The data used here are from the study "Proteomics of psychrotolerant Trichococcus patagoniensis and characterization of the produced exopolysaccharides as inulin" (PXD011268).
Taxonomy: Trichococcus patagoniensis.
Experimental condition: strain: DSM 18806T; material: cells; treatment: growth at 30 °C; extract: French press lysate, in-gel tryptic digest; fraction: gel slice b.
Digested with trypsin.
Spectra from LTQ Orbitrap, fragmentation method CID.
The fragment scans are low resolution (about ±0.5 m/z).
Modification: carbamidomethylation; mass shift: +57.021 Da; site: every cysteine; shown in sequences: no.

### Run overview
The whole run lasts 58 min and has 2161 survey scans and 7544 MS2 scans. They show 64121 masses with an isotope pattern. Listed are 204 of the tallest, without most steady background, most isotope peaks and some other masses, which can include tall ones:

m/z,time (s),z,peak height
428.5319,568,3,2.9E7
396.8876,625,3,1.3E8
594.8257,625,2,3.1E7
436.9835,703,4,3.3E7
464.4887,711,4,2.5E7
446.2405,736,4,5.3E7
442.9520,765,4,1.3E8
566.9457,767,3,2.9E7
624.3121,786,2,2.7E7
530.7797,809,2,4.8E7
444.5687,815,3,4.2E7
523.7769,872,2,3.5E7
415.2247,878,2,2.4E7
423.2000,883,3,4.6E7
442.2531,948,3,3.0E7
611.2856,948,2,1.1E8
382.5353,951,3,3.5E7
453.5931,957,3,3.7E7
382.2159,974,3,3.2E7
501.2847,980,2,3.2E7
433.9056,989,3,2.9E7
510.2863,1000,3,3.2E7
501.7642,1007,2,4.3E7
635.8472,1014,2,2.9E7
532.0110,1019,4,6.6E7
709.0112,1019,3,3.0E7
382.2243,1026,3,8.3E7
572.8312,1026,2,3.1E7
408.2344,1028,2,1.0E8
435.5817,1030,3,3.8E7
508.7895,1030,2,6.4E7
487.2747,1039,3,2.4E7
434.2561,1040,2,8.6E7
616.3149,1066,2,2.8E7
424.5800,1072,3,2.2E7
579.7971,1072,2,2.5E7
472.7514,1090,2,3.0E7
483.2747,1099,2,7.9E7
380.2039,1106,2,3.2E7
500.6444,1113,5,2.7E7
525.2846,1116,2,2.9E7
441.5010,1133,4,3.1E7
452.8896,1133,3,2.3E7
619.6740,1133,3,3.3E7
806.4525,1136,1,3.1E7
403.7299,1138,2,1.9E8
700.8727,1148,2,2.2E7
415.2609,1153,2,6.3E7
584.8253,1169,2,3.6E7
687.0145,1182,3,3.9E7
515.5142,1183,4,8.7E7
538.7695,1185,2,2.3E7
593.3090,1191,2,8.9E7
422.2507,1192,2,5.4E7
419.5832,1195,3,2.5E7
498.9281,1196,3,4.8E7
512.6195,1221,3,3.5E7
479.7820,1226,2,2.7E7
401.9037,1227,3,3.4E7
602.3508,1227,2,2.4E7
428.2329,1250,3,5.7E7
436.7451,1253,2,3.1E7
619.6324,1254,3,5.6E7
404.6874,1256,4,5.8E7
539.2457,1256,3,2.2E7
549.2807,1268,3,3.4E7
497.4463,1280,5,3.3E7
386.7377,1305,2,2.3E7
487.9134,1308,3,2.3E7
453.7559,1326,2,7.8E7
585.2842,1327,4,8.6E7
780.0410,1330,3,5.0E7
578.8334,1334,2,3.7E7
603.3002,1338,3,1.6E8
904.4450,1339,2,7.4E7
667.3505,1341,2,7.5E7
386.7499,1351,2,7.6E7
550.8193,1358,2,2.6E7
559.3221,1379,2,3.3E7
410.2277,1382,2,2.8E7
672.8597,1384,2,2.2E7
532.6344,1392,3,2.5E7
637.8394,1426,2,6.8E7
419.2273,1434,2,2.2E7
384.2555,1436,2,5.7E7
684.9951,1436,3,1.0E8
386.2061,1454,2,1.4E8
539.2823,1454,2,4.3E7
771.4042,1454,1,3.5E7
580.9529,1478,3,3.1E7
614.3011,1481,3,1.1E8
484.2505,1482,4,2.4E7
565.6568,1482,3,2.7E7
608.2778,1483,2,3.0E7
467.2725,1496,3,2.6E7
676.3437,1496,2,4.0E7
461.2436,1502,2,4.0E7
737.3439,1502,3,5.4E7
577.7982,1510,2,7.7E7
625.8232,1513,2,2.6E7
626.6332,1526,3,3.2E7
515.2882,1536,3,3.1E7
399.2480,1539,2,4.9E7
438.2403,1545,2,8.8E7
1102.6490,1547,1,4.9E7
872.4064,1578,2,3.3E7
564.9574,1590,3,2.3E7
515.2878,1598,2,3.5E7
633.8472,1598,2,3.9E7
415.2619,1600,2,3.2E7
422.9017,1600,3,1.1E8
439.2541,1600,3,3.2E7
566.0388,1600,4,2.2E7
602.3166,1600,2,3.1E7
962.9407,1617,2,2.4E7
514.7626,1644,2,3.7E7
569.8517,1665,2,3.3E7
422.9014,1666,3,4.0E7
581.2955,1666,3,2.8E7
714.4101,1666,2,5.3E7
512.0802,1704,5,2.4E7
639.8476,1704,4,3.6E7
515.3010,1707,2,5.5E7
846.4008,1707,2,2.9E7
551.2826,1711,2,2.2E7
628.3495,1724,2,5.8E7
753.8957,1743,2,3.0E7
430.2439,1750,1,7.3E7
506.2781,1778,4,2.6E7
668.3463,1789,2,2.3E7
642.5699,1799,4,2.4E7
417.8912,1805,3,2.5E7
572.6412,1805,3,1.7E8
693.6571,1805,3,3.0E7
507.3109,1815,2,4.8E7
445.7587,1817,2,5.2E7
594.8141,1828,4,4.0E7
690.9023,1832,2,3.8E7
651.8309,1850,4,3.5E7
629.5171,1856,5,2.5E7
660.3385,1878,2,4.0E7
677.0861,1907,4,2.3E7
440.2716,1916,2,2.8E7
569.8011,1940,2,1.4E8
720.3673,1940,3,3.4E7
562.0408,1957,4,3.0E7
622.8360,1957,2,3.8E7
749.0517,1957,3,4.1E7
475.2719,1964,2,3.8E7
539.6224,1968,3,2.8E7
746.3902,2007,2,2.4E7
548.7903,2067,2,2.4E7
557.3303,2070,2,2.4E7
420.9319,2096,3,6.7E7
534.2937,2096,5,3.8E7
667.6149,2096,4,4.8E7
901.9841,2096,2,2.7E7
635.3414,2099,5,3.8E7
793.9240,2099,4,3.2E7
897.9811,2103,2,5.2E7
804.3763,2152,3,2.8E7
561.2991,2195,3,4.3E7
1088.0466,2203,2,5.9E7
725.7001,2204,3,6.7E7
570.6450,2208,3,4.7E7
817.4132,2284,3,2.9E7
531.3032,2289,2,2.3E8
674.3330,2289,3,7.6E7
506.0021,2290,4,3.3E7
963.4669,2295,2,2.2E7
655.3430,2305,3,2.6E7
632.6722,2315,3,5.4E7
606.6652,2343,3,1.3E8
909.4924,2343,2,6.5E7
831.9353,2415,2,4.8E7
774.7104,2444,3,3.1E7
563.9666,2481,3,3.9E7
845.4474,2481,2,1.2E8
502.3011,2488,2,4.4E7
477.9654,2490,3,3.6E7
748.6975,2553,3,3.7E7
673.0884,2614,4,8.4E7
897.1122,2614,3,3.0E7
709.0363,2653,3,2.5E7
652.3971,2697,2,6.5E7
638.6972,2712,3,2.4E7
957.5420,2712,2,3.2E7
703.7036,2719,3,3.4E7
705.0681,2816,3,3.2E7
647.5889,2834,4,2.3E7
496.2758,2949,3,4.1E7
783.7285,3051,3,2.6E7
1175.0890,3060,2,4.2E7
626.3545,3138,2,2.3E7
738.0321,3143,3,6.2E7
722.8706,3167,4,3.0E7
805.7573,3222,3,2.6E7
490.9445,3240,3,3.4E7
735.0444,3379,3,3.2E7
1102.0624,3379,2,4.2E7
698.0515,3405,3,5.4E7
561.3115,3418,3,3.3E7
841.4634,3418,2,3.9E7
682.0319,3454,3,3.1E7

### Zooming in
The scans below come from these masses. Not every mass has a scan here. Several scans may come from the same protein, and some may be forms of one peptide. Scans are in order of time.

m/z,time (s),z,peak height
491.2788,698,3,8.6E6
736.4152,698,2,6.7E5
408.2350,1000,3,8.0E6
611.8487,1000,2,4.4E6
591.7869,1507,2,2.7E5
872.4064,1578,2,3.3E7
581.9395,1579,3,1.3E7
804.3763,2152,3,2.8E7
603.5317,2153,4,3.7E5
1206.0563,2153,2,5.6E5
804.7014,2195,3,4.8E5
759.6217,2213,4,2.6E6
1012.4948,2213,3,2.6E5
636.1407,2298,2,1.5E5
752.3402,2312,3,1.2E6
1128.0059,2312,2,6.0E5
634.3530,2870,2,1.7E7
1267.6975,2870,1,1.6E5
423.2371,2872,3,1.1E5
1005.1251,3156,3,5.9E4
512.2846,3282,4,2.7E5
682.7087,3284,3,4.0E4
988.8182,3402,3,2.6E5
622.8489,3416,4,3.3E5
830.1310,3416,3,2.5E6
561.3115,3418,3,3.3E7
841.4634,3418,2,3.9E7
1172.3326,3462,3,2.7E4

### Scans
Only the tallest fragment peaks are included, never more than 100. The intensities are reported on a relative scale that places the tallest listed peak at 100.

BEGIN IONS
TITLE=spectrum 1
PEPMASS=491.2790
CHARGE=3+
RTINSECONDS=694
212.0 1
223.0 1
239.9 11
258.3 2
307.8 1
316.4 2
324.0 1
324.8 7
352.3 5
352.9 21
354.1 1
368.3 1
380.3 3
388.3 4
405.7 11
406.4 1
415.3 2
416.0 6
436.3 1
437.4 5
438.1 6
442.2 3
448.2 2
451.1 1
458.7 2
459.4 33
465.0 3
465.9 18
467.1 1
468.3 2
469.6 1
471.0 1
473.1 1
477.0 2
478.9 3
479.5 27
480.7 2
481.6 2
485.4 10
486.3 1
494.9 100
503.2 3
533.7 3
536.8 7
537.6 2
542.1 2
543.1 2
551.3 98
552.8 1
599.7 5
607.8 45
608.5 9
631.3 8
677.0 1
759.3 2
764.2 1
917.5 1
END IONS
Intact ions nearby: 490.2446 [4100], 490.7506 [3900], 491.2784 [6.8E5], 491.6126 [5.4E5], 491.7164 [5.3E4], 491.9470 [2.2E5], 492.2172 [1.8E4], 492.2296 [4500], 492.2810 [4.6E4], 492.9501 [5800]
Labelled peaks: 239.9 -> b2-18 | 316.4 -> y5^2 | 380.3 -> y6^2 | 388.3 -> y3 | 405.7 -> y11^3 | 416.0 -> y7^2 | 459.4 -> y8^2 | 494.9 -> y9^2 | 503.2 -> y4 | 533.7 -> b10-18^2 | 551.3 -> y10^2 | 607.8 -> y11^2 | 631.3 -> y5
Best candidate: EQIIASAKKDNVR
Confidence: very high
Other contenders: none
Protein: Glutamine synthetase (C8U37_111101, A0A2T5IJL2)

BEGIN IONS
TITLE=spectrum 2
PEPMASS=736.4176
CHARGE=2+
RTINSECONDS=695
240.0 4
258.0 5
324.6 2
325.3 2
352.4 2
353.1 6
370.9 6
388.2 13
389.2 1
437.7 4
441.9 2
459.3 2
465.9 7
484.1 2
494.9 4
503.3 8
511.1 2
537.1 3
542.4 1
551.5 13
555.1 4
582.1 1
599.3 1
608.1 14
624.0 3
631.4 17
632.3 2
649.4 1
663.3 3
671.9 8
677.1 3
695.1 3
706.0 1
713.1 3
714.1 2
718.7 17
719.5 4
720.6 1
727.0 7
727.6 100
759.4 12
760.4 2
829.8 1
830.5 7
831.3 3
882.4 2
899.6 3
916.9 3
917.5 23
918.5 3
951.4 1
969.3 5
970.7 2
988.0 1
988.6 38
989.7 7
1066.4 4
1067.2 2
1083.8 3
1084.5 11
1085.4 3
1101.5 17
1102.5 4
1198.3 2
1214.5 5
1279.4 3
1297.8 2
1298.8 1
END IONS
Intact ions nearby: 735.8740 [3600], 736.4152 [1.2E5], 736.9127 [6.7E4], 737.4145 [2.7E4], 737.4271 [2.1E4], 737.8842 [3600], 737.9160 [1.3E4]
The same neutral mass as scan 1, at another charge and at about the same time. The peaks in common include scan 1's y3, y4, y5, y9^2, y10^2 and y11^2.
Labelled peaks: 240.0 -> b2-18 | 258.0 -> b2 | 353.1 -> b3-18 | 388.2 -> y3 | 389.2 -> y3+i | 484.1 -> b4 | 494.9 -> y9^2 | 503.3 -> y4 | 537.1 -> b5-18 | 551.5 -> y10^2 | 555.1 -> b5 | 608.1 -> y11^2 | 631.4 -> y5 | 632.3 -> y5+i | 671.9 -> y12^2 | 713.1 -> b7 | 714.1 -> b7+i | 727.6 -> prec-18^2 | 759.4 -> y6 | 760.4 -> y6+i | 830.5 -> y7 | 831.3 -> y7+i | 917.5 -> y8 | 918.5 -> y8+i | 969.3 -> b9 | 988.6 -> y9 | 989.7 -> y9+i | 1066.4 -> b10-18 | 1084.5 -> b10 | 1085.4 -> b10+i | 1101.5 -> y10 | 1102.5 -> y10+i | 1214.5 -> y11
Best candidate: EQIIASAKKDNVR
Confidence: very high
Other contenders: none
Protein: Glutamine synthetase (C8U37_111101, A0A2T5IJL2)

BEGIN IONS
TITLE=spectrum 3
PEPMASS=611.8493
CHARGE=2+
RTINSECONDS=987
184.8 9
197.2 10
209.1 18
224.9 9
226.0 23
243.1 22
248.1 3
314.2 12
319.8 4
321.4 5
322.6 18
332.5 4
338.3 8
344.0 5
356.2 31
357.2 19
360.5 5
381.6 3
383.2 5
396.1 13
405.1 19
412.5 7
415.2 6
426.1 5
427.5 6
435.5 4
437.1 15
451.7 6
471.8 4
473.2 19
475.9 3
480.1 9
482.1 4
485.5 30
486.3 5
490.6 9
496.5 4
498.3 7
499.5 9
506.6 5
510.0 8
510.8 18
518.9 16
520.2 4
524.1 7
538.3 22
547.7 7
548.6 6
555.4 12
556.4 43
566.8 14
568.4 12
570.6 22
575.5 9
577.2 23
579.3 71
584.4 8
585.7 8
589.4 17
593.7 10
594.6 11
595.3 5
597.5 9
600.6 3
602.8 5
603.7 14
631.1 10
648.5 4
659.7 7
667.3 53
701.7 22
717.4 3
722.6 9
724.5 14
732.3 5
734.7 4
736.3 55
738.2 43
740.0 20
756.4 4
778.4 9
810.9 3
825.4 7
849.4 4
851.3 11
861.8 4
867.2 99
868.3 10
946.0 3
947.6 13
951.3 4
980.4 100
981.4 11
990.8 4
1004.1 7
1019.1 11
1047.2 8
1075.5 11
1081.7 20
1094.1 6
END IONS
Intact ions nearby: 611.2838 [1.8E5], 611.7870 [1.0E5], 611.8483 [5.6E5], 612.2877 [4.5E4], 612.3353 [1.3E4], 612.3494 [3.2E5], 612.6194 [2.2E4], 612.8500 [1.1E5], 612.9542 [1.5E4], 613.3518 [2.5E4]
Labelled peaks: 226.0 -> b2-17 | 243.1 -> b2 | 338.3 -> b3-18 | 356.2 -> b3 | 485.5 -> b4 | 499.5 -> y4 | 538.3 -> b5-18 | 556.4 -> b5 | 667.3 -> y6 | 724.5 -> b7 | 738.2 -> y7 | 849.4 -> y8-18 | 867.2 -> y8 | 868.3 -> y8+i | 980.4 -> y9 | 981.4 -> y9+i
Best candidate: NKLEAPAPINR
Confidence: very high
Other contenders: none
Protein: Glutamine synthetase (C8U37_111101, A0A2T5IJL2)

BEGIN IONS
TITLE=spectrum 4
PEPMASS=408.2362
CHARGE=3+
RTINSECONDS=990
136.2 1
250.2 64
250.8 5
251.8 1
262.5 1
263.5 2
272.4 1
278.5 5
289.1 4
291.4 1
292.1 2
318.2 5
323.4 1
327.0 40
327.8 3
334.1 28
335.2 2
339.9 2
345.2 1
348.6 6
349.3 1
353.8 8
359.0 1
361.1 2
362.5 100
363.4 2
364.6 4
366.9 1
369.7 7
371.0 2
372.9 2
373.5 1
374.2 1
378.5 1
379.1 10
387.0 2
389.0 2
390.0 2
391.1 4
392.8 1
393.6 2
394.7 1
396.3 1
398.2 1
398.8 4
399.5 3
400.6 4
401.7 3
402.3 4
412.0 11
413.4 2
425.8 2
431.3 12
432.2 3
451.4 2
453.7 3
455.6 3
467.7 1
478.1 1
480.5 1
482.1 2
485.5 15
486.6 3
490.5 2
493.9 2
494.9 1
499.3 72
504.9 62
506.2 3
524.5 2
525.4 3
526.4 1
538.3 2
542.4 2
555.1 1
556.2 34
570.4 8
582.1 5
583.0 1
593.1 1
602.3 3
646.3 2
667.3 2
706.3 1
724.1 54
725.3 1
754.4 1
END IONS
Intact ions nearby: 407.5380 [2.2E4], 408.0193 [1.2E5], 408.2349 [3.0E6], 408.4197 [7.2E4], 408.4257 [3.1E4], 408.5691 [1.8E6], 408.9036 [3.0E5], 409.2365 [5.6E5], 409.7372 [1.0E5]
Same neutral mass as scan 3, at another charge and at about the same time. Shared peaks include scan 3's b4, b5, y4 and y6.
Labelled peaks: 250.2 -> y4^2 | 289.1 -> y2 | 327.0 -> b6^2 | 334.1 -> y6^2 | 353.8 -> b7-18^2 | 362.5 -> b7^2 | 369.7 -> y7^2 | 485.5 -> b4 | 486.6 -> b4+i | 499.3 -> y4 | 556.2 -> b5 | 570.4 -> y5 | 667.3 -> y6
Best candidate: NKLEAPAPINR
Confidence: very high
Other contenders: none
Protein: Glutamine synthetase (C8U37_111101, A0A2T5IJL2)

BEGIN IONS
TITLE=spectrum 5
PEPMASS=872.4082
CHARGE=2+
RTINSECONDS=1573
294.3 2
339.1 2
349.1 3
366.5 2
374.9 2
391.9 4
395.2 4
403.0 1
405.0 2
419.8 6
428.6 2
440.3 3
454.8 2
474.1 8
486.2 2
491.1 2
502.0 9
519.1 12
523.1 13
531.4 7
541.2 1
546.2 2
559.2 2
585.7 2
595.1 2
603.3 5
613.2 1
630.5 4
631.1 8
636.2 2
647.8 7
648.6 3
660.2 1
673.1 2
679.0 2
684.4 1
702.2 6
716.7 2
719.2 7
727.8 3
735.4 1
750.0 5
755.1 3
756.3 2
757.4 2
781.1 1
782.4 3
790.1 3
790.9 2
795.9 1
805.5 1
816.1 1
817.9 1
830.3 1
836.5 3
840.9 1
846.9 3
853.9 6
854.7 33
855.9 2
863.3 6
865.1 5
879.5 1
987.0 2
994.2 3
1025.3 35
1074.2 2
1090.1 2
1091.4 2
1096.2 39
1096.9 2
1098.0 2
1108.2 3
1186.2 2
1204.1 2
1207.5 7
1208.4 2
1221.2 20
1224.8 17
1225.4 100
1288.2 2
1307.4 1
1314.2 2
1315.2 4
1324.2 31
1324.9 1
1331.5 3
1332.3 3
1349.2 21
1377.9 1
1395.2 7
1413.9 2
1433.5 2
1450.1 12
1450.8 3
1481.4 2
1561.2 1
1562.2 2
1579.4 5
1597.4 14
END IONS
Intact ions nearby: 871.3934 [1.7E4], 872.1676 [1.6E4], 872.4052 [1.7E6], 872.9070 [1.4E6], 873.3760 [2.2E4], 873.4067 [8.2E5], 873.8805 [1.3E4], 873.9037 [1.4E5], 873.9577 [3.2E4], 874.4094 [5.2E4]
Labelled peaks: 391.9 -> a4 | 419.8 -> b4 | 491.1 -> a5 | 502.0 -> b5-17 | 519.1 -> b5 | 523.1 -> y4 | 631.1 -> b6-17 | 647.8 -> b6 | 750.0 -> y6 | 755.1 -> y13^2 | 865.1 -> y7 | 994.2 -> b9 | 1025.3 -> y8 | 1096.2 -> y9 | 1108.2 -> b10 | 1221.2 -> b11 | 1225.4 -> y10 | 1324.2 -> y11 | 1349.2 -> b12 | 1395.2 -> y12 | 1450.1 -> b13 | 1579.4 -> b14-18 | 1597.4 -> b14
Best candidate: YANAVEACDNIQTFK
Confidence: very high
Other contenders: none
Protein: Glutamine synthetase (C8U37_111101, A0A2T5IJL2)

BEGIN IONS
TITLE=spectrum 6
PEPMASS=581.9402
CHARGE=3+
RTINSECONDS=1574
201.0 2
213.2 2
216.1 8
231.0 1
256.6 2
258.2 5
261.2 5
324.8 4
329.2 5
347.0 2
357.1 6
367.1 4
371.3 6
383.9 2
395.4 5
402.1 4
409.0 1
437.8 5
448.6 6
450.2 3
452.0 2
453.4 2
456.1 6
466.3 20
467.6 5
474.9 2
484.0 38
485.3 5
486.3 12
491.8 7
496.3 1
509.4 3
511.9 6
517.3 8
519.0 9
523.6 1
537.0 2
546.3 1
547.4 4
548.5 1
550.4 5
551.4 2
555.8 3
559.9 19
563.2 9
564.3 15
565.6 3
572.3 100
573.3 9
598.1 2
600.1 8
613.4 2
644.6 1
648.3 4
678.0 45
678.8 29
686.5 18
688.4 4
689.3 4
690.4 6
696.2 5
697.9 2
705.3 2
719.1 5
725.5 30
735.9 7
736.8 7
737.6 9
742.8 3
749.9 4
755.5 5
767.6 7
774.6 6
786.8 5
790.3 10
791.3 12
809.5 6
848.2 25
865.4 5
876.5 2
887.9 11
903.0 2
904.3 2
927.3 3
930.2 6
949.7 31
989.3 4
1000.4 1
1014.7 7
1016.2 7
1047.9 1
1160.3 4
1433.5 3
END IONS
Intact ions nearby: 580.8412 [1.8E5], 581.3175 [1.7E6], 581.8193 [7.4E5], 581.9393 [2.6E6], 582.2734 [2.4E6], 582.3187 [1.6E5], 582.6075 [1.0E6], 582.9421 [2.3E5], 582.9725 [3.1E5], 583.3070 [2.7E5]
The same neutral mass as scan 5, at another charge and at about the same time. The peaks in common include that scan's b5, b6, y7 and y13^2.
Labelled peaks: 519.0 -> b5 | 613.4 -> y10^2 | 648.3 -> b6 | 725.5 -> b13^2 | 755.5 -> y13^2 | 790.3 -> b14-18^2 | 791.3 -> y14^2 | 865.4 -> y7
Best candidate: YANAVEACDNIQTFK
Confidence: high
Other contenders: none
Protein: Glutamine synthetase (C8U37_111101, A0A2T5IJL2)

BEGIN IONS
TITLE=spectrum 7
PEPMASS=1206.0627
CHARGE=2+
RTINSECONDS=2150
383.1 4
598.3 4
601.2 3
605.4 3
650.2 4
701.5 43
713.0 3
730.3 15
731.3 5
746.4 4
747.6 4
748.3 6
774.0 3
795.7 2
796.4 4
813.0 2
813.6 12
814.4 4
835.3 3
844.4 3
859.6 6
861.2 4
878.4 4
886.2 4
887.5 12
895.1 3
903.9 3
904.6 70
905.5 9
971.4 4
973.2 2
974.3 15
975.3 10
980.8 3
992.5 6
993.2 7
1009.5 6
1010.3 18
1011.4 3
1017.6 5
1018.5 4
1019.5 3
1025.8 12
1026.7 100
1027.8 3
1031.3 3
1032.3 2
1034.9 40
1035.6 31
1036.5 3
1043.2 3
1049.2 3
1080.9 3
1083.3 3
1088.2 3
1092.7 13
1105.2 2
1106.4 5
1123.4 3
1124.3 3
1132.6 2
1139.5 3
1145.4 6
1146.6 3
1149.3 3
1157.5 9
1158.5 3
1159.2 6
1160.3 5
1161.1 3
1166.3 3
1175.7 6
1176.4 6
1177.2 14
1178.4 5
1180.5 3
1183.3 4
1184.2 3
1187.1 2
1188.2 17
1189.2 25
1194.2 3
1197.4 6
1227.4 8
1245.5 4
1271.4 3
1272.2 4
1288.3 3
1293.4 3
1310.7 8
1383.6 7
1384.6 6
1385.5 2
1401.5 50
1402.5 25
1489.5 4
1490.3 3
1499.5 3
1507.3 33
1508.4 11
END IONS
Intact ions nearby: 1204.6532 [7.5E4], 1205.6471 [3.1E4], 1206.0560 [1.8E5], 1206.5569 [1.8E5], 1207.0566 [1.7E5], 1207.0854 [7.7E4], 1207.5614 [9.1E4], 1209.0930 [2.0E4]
Labelled peaks: 701.5 -> y12^2 | 730.3 -> b7-18 | 748.3 -> b7 | 887.5 -> y7-17 | 904.6 -> y7 | 905.5 -> y7+i | 993.2 -> b9-17 | 1010.3 -> b9 | 1011.4 -> b9+i | 1025.8 -> y18-18^2 | 1034.9 -> y18^2 | 1092.7 -> y19^2 | 1106.4 -> b10-17 | 1123.4 -> b10 | 1176.4 -> b11-18 | 1177.2 -> b11-17 | 1178.4 -> b11-17+i | 1383.6 -> y12-18 | 1401.5 -> y12 | 1402.5 -> y12+i | 1489.5 -> b14-18 | 1507.3 -> b14 | 1508.4 -> b14+i
Best candidate: LNDQGGYFDLAPTDLGENCRR
Confidence: very high
Other contenders: none
Protein: Glutamine synthetase (C8U37_111101, A0A2T5IJL2)

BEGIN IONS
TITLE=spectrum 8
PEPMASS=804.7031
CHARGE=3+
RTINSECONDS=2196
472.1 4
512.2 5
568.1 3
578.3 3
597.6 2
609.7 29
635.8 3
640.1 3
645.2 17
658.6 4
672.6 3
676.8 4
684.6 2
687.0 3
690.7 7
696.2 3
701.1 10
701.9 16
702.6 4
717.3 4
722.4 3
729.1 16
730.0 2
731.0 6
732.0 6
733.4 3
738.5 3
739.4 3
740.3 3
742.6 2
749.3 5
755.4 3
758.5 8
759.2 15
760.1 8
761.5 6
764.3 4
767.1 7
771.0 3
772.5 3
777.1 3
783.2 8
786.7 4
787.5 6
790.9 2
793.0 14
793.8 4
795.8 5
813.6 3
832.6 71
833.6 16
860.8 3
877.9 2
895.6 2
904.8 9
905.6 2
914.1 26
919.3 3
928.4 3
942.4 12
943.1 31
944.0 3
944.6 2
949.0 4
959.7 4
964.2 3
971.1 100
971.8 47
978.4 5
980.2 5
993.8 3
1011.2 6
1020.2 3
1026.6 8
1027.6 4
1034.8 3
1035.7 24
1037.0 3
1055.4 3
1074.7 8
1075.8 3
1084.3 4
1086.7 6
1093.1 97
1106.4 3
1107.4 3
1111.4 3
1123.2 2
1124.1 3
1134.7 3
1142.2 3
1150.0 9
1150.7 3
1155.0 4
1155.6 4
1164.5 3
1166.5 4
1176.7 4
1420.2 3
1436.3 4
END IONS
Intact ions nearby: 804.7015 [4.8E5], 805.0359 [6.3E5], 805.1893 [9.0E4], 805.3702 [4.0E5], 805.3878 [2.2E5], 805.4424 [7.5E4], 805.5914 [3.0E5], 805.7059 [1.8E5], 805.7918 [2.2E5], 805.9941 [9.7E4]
Labelled peaks: 472.1 -> b4 | 609.7 -> y10^2 or y15^3 | 645.2 -> y11^2 | 701.1 -> y12^2 | 729.1 -> y19^3 | 749.3 -> b7 | 759.2 -> y13^2 | 832.6 -> y14^2 | 914.1 -> y15^2 | 942.4 -> y16^2 | 971.1 -> y17^2 | 1035.7 -> y18^2 | 1093.1 -> y19^2 | 1150.0 -> y20^2
Best candidate: LNDQ(deam)GGYFDLAPTDLGENCRR
Confidence: moderate
Other contenders: LNDQGGYFDLAPTDLGEN(deam)CRR [very low]
Protein: Glutamine synthetase (C8U37_111101, A0A2T5IJL2)

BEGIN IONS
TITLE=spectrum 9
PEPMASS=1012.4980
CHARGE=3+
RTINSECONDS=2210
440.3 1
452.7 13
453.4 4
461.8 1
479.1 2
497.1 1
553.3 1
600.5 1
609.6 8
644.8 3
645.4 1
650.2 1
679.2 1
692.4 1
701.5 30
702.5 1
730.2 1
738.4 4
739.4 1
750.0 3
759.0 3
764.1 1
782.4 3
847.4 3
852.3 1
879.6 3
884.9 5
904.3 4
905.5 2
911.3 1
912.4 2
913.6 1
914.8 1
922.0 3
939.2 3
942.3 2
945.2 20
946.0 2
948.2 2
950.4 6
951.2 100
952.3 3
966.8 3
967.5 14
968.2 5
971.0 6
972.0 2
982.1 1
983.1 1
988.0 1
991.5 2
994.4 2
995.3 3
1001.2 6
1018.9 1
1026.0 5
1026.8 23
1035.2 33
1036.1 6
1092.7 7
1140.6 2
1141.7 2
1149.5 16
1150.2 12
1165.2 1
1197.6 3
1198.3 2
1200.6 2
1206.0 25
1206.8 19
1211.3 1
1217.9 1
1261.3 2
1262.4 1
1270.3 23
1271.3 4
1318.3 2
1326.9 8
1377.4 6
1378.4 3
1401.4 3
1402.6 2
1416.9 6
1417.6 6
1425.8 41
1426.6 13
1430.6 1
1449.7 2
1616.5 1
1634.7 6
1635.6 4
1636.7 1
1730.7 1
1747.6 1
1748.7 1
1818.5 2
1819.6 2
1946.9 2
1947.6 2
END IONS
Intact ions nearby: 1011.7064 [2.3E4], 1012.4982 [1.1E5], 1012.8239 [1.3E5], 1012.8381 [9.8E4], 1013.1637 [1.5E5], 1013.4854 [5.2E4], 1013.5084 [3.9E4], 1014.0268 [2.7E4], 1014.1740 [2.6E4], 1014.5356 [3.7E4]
Compared with scan 7, the neutral mass is about 624.36 Da heavier. The peaks in common include that scan's y7, y12^2, y18^2 and y19^2. Shifted by that mass: that scan's b9 to 1634.7 (b15 here).
Labelled peaks: 452.7 -> y7^2 | 644.8 -> y11^2 | 701.5 -> y12^2 | 738.4 -> b7 | 739.4 -> b7+i | 750.0 -> y13-18^2 | 759.0 -> y13^2 | 884.9 -> y23^3 | 904.3 -> y7 | 905.5 -> y7+i | 945.2 -> y25-18^3 or y25-17^3 | 951.2 -> y25^3 | 967.5 -> b9 | 971.0 -> y17^2 | 1026.0 -> y18-18^2 | 1035.2 -> y18^2 | 1092.7 -> y19^2 | 1140.6 -> y20-18^2 | 1149.5 -> y20^2 | 1206.0 -> y21^2 | 1261.3 -> y22-18^2 | 1270.3 -> y22^2 | 1326.9 -> y23^2 | 1377.4 -> y24^2 | 1425.8 -> y25^2 | 1634.7 -> b15 | 1635.6 -> b15+i
Best candidate: GQPTLKLNDQGGYFDLAPTDLGENCRR
Confidence: very high
Other contenders: none
Protein: Glutamine synthetase (C8U37_111101, A0A2T5IJL2)

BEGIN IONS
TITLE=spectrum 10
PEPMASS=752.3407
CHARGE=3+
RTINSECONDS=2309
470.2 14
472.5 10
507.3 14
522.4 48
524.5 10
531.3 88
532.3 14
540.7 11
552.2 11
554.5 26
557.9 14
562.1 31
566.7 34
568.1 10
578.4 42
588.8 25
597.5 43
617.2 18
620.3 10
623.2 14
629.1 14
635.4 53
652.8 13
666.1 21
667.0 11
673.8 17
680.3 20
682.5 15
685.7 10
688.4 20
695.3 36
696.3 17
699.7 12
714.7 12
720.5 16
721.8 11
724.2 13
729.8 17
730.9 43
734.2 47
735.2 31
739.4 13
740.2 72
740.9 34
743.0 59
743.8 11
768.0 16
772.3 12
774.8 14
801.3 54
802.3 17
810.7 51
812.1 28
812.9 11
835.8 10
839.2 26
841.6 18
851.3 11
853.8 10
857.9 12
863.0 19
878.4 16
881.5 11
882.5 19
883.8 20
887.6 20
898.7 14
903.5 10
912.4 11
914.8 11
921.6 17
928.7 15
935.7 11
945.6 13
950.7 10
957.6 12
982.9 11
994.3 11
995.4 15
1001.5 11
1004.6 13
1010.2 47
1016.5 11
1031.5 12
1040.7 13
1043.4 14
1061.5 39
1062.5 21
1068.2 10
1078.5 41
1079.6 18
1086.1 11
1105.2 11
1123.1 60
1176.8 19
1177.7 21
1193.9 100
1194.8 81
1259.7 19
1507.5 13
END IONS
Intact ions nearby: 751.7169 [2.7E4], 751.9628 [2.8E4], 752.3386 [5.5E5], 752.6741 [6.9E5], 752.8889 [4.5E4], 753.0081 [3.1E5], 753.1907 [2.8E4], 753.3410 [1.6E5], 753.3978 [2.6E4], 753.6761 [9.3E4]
Labelled peaks: 531.3 -> y9^2 | 562.1 -> b10^2 | 566.7 -> y10^2 | 578.4 -> y4 | 635.4 -> y5 | 835.8 -> y14^2 | 878.4 -> b8-17 | 1010.2 -> b9 | 1061.5 -> y9 | 1062.5 -> y9+i
Best candidate: LNDQGGYFDLAPTDLGENCR
Confidence: high
Other contenders: none
Protein: Glutamine synthetase (C8U37_111101, A0A2T5IJL2)

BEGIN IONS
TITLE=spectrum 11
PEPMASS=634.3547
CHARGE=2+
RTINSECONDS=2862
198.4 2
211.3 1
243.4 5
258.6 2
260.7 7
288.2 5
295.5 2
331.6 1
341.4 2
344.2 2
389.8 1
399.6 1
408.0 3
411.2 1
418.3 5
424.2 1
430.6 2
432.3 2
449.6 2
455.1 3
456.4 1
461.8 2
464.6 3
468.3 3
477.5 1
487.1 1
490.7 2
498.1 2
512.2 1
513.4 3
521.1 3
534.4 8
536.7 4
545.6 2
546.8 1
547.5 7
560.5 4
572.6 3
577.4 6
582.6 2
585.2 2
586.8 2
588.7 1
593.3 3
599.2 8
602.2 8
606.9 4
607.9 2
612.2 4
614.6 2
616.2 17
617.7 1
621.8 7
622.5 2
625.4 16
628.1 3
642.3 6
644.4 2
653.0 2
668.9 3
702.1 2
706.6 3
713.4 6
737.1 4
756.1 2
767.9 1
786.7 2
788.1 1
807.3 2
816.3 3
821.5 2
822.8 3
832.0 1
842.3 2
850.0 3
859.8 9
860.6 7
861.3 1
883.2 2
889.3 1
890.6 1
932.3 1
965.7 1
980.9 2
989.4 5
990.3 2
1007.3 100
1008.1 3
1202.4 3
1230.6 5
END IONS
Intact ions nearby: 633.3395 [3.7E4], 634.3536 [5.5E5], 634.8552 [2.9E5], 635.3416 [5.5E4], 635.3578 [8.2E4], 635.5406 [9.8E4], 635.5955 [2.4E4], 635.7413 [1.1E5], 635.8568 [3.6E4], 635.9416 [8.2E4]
Labelled peaks: 408.0 -> b3 | 625.4 -> prec-18^2 | 737.1 -> b6 | 842.3 -> y8-18 | 989.4 -> y9-18 | 1007.3 -> y9
Best candidate: LM(ox)FTDILGTIK
Confidence: very high
Other contenders: none
Protein: Glutamine synthetase (C8U37_111101, A0A2T5IJL2)

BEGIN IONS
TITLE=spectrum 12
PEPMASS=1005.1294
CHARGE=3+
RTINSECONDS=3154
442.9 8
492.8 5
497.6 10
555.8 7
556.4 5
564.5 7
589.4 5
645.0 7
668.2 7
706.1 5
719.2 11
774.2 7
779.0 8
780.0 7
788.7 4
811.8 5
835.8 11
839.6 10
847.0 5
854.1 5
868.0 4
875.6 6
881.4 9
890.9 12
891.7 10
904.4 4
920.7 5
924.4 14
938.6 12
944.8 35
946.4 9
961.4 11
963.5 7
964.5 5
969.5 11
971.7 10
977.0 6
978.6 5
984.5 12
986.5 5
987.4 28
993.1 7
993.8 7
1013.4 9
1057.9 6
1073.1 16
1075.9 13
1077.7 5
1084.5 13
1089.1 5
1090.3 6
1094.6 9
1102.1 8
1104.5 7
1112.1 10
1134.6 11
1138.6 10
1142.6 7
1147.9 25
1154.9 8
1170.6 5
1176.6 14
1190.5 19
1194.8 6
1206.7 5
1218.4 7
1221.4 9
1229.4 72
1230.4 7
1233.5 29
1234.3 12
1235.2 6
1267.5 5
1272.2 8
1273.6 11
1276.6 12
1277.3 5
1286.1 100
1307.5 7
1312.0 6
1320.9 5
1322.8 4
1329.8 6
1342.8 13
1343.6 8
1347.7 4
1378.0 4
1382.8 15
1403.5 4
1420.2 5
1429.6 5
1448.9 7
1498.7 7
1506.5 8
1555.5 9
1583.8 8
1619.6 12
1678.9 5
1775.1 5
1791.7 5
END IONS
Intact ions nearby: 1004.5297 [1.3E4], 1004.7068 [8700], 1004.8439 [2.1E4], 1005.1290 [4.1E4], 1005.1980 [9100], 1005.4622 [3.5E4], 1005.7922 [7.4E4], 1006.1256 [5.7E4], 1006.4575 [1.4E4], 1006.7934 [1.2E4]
Labelled peaks: 442.9 -> y3 | 556.4 -> y4 | 719.2 -> y5 | 839.6 -> y12^2 | 944.8 -> y14-17^2 or b22^3 | 963.5 -> b8-18 | 964.5 -> b8-18+i | 1084.5 -> b17^2 | 1147.9 -> b18^2 | 1154.9 -> y17^2 | 1229.4 -> b19^2 | 1272.2 -> y19^2 | 1286.1 -> b20^2 | 1429.6 -> y10-18
Best candidate: EIEVM(ox)SYIQQVTEWEREQYLNM(ox)Y
Confidence: high
Other contenders: none
Protein: Glutamine synthetase (C8U37_111101, A0A2T5IJL2)

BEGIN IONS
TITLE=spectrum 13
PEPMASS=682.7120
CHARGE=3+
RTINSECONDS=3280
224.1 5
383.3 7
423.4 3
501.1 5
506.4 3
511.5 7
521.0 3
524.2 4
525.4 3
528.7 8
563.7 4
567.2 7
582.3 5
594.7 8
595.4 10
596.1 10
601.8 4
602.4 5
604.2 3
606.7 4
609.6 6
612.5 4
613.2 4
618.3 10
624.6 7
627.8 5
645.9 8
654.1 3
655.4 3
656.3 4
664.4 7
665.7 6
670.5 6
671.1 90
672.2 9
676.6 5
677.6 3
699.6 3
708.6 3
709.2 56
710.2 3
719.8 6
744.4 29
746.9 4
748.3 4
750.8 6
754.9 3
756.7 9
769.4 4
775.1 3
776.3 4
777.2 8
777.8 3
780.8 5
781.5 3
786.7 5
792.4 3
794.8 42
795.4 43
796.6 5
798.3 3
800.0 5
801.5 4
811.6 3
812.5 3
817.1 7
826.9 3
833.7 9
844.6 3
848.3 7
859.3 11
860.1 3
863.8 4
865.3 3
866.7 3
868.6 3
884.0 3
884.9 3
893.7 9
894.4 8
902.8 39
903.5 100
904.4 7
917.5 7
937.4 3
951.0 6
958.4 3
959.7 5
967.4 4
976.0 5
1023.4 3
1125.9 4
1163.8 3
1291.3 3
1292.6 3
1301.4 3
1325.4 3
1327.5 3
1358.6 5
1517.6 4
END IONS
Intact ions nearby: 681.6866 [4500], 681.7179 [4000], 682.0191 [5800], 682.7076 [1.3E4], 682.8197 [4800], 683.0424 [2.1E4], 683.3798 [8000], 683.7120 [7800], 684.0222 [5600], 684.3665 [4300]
Labelled peaks: 383.3 -> y3 | 511.5 -> y4 | 563.7 -> y10^2 | 595.4 -> b16-18^3 | 612.5 -> b6-18 | 624.6 -> y5 | 709.2 -> y12^2 | 744.4 -> y13^2 | 794.8 -> y7 | 795.4 -> y14^2 | 859.3 -> y15^2 | 902.8 -> y16^2 | 959.7 -> y17^2 | 1125.9 -> y10
Best candidate: QLSETAYQFIAGLIKHAR
Confidence: very high
Other contenders: none
Protein: Glutamine synthetase (C8U37_111101, A0A2T5IJL2)

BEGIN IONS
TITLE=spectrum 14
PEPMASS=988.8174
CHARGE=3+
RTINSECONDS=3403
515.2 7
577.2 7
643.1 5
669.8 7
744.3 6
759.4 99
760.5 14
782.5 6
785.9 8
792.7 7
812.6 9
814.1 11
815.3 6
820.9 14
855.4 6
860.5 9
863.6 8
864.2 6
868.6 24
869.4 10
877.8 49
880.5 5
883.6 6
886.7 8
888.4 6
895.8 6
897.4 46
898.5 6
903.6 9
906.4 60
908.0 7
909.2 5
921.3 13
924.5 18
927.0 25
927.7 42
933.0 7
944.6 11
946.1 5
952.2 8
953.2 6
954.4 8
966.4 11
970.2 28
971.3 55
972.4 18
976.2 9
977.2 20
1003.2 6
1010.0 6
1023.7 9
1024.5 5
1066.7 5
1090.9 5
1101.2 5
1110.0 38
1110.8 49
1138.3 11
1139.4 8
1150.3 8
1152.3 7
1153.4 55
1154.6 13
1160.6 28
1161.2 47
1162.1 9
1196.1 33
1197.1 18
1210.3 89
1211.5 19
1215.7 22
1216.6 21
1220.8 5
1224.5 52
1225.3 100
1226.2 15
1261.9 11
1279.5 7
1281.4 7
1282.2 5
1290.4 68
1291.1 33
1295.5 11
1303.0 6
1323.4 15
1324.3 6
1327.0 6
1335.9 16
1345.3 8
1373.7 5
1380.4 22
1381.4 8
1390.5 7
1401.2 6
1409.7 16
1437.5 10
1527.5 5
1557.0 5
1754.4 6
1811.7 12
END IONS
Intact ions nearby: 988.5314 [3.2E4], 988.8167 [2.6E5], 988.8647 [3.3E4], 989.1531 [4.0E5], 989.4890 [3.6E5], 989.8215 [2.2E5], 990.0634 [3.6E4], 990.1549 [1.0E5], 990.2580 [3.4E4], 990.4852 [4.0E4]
Labelled peaks: 577.2 -> y9^2 | 792.7 -> y13^2 | 868.6 -> b15-18^2 | 877.8 -> b15^2 | 897.4 -> b16-18^2 | 906.4 -> b16^2 | 908.0 -> y15^2 | 927.7 -> y23^3 or y7 | 1003.2 -> b9 | 1010.0 -> y17^2 | 1066.7 -> y18^2 | 1150.3 -> b10 | 1153.4 -> y9 | 1154.6 -> y9+i | 1210.3 -> y10 | 1211.5 -> y10+i | 1261.9 -> y21^2 | 1279.5 -> b22^2 | 1323.4 -> y11 | 1324.3 -> y11+i | 1335.9 -> b23^2 | 1380.4 -> b12 | 1381.4 -> b12+i | 1390.5 -> y23^2 | 1409.7 -> b24^2 | 1437.5 -> y12 | 1527.5 -> b13 | 1811.7 -> b16
Best candidate: ALKEM(ox)EDLGFTEFNLGPEPEFFLFK
Confidence: very high
Other contenders: none
Protein: Glutamine synthetase (C8U37_111101, A0A2T5IJL2)

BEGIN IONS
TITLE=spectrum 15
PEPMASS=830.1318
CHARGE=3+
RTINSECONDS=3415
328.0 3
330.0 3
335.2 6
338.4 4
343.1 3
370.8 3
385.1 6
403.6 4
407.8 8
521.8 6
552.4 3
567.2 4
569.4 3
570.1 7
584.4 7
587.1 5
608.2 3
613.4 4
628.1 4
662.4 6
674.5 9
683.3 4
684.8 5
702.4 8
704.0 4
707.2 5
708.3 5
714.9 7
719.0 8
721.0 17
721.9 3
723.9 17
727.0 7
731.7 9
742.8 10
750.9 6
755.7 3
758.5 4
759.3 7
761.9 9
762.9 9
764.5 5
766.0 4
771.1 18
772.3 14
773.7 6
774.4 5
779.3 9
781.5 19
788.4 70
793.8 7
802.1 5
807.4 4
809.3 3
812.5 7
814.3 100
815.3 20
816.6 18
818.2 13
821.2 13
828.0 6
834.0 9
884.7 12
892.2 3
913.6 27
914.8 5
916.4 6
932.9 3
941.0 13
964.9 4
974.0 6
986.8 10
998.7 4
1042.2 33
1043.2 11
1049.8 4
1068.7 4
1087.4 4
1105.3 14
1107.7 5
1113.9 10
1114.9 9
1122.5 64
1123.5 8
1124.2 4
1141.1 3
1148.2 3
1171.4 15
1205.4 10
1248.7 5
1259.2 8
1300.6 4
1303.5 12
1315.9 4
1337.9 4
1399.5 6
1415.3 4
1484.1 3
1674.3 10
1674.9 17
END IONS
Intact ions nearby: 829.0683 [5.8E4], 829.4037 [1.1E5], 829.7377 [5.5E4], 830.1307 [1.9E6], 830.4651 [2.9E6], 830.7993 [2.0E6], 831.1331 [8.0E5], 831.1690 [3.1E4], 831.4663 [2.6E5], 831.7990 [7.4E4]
Labelled peaks: 587.1 -> y5-17 | 628.1 -> y11^2 | 674.5 -> b12^2 | 721.0 -> b6 | 721.9 -> b6+i | 723.9 -> b13^2 | 779.3 -> b14-18^2 | 788.4 -> b14^2 | 814.3 -> y7 | 815.3 -> y7+i | 828.0 -> y15^2 | 834.0 -> b7 | 884.7 -> y16^2 | 913.6 -> y8 | 941.0 -> y17^2 | 986.8 -> b18^2 | 1042.2 -> y9 | 1043.2 -> y9+i | 1087.4 -> b10-18 | 1105.3 -> b10 | 1113.9 -> y20-17^2 or y20-18^2 | 1122.5 -> y20^2 | 1171.4 -> b21^2 | 1674.9 -> b15
Best candidate: LMFTDILGTIKNVEVPISQLEK
Confidence: very high
Other contenders: none
Protein: Glutamine synthetase (C8U37_111101, A0A2T5IJL2)

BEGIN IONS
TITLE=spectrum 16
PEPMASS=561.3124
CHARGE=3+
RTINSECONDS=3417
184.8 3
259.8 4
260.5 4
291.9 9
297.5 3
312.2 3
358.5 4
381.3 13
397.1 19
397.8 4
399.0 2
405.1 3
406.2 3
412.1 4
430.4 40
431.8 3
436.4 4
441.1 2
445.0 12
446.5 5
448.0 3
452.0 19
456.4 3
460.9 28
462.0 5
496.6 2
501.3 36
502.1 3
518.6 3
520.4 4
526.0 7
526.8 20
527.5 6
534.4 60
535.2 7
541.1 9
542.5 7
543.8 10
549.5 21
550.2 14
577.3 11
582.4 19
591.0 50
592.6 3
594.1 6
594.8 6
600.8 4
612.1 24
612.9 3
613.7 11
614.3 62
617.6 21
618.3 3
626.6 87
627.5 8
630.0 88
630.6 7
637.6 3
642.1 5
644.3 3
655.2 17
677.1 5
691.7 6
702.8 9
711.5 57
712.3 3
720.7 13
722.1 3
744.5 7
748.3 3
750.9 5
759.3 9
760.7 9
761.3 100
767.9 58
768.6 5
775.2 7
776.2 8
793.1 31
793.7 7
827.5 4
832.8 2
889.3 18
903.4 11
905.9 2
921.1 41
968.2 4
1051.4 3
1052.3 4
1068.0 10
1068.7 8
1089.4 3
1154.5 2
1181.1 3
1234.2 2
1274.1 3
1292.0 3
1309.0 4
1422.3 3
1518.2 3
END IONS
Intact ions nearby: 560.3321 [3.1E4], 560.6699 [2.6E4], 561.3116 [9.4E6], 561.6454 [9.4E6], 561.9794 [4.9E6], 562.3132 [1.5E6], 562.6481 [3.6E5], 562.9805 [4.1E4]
Relative to scan 13, this peptide measures about 364.20 Da lighter. Shifted by that mass, divided by the ion's charge: scan 13's y7 to 430.4 (y4 here), y10 to 761.3 (y7 here), y10^2 to 381.3 (y7^2 here), y12^2 to 526.8 (y9^2 here), y16^2 to 720.7 (y13^2 here).
Labelled peaks: 381.3 -> y7^2 | 397.1 -> b7^2 | 412.1 -> y4-18 | 430.4 -> y4 | 441.1 -> b4-17 | 445.0 -> y8^2 | 452.0 -> b8-18^2 | 460.9 -> b8^2 | 501.3 -> y5 | 526.8 -> y9^2 | 534.4 -> b9^2 | 541.1 -> b5-18 | 582.4 -> b10-18^2 | 591.0 -> b10^2 | 612.1 -> b6-18 | 614.3 -> y6 | 617.6 -> b11-18^2 | 626.6 -> b11^2 | 630.0 -> b6 | 655.2 -> b12^2 | 702.8 -> b13-18^2 | 711.5 -> b13^2 | 720.7 -> y13^2 | 759.3 -> b14-18^2 | 761.3 -> y7 | 767.9 -> b14^2 | 793.1 -> b7 | 889.3 -> y8 | 921.1 -> b8 | 1052.3 -> y9
Best candidate: QLSETAYQFIAGLIK
Confidence: very high
Other contenders: none
Protein: Glutamine synthetase (C8U37_111101, A0A2T5IJL2)

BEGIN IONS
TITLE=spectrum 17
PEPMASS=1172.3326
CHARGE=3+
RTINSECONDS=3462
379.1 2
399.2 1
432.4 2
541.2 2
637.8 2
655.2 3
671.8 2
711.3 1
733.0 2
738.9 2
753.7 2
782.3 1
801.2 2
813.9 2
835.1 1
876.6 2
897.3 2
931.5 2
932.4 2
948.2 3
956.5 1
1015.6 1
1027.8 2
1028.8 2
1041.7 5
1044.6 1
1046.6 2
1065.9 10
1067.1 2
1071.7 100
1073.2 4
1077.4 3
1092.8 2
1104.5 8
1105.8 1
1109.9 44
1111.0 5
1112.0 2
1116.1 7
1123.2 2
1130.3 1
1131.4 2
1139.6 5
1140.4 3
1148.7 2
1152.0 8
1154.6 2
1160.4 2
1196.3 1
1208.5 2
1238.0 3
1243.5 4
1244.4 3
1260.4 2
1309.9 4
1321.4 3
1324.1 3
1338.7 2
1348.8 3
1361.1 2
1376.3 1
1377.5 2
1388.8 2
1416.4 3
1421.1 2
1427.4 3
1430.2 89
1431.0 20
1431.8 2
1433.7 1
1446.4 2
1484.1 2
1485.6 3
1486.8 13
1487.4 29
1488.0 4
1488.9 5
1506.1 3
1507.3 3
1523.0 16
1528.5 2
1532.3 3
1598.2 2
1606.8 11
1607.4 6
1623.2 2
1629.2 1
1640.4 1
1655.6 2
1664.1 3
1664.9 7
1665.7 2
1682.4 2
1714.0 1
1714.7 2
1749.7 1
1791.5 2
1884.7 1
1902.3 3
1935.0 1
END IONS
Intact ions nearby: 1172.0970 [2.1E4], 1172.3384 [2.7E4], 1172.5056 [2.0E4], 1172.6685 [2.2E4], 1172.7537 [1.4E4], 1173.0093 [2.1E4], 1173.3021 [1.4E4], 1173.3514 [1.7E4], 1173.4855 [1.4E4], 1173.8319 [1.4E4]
Labelled peaks: 541.2 -> b6 | 655.2 -> b7 | 932.4 -> y18^2 | 1065.9 -> y32-18^3 | 1071.7 -> y32^3 or y21-18^2 | 1109.9 -> y33^3 | 1116.1 -> y22^2 | 1152.0 -> y23^2 | 1388.8 -> b28^2 | 1430.2 -> y28^2 | 1487.4 -> y29^2 | 1488.9 -> y14-18 | 1523.0 -> y30^2 | 1606.8 -> y32^2
Best candidate: SVDPAANPYLALAALLAAGLDGVKNKLEAPAPINR with an M+1 precursor
Confidence: high
Other contenders: none
Protein: Glutamine synthetase (C8U37_111101, A0A2T5IJL2)

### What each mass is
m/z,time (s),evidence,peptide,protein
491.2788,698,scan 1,EQIIASAKKDNVR,Glutamine synthetase (A0A2T5IJL2)
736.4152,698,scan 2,EQIIASAKKDNVR,Glutamine synthetase (A0A2T5IJL2)
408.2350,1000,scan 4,NKLEAPAPINR,Glutamine synthetase (A0A2T5IJL2)
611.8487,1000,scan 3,NKLEAPAPINR,Glutamine synthetase (A0A2T5IJL2)
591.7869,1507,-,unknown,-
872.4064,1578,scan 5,YANAVEACDNIQTFK,Glutamine synthetase (A0A2T5IJL2)
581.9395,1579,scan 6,YANAVEACDNIQTFK,Glutamine synthetase (A0A2T5IJL2)
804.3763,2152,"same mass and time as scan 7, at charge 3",LNDQGGYFDLAPTDLGENCRR,Glutamine synthetase (A0A2T5IJL2)
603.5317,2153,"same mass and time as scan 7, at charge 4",LNDQGGYFDLAPTDLGENCRR,Glutamine synthetase (A0A2T5IJL2)
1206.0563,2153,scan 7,LNDQGGYFDLAPTDLGENCRR,Glutamine synthetase (A0A2T5IJL2)
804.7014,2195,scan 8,LNDQ(deam)GGYFDLAPTDLGENCRR (site uncertain),Glutamine synthetase (A0A2T5IJL2)
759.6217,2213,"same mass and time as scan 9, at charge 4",GQPTLKLNDQGGYFDLAPTDLGENCRR,Glutamine synthetase (A0A2T5IJL2)
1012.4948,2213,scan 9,GQPTLKLNDQGGYFDLAPTDLGENCRR,Glutamine synthetase (A0A2T5IJL2)
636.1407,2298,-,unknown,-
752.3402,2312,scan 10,LNDQGGYFDLAPTDLGENCR,Glutamine synthetase (A0A2T5IJL2)
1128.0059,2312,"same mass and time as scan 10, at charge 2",LNDQGGYFDLAPTDLGENCR,Glutamine synthetase (A0A2T5IJL2)
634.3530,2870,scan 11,LM(ox)FTDILGTIK,Glutamine synthetase (A0A2T5IJL2)
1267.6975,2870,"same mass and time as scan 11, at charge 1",LM(ox)FTDILGTIK,Glutamine synthetase (A0A2T5IJL2)
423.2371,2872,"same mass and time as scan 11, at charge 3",LM(ox)FTDILGTIK,Glutamine synthetase (A0A2T5IJL2)
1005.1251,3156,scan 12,EIEVM(ox)SYIQQVTEWEREQYLNM(ox)Y,Glutamine synthetase (A0A2T5IJL2)
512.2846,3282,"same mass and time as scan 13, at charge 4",QLSETAYQFIAGLIKHAR,Glutamine synthetase (A0A2T5IJL2)
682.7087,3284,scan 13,QLSETAYQFIAGLIKHAR,Glutamine synthetase (A0A2T5IJL2)
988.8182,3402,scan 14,ALKEM(ox)EDLGFTEFNLGPEPEFFLFK,Glutamine synthetase (A0A2T5IJL2)
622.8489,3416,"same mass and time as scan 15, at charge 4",LMFTDILGTIKNVEVPISQLEK,Glutamine synthetase (A0A2T5IJL2)
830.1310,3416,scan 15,LMFTDILGTIKNVEVPISQLEK,Glutamine synthetase (A0A2T5IJL2)
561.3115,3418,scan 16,QLSETAYQFIAGLIK,Glutamine synthetase (A0A2T5IJL2)
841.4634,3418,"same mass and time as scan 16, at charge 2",QLSETAYQFIAGLIK,Glutamine synthetase (A0A2T5IJL2)
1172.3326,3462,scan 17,SVDPAANPYLALAALLAAGLDGVKNKLEAPAPINR with an M+1 precursor,Glutamine synthetase (A0A2T5IJL2)

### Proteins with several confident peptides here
- Scans 1, 2, 3, 4, 5, 6, 7, 8, 9, 10, 11, 12, 13, 14, 15, 16 and 17: 13 peptides of Glutamine synthetase (C8U37_111101, A0A2T5IJL2). These scans cover residues 7-19, 23-44, 115-139, 144-170, 201-215, 266-283, 336-370 and 422-444 of its 444 residues.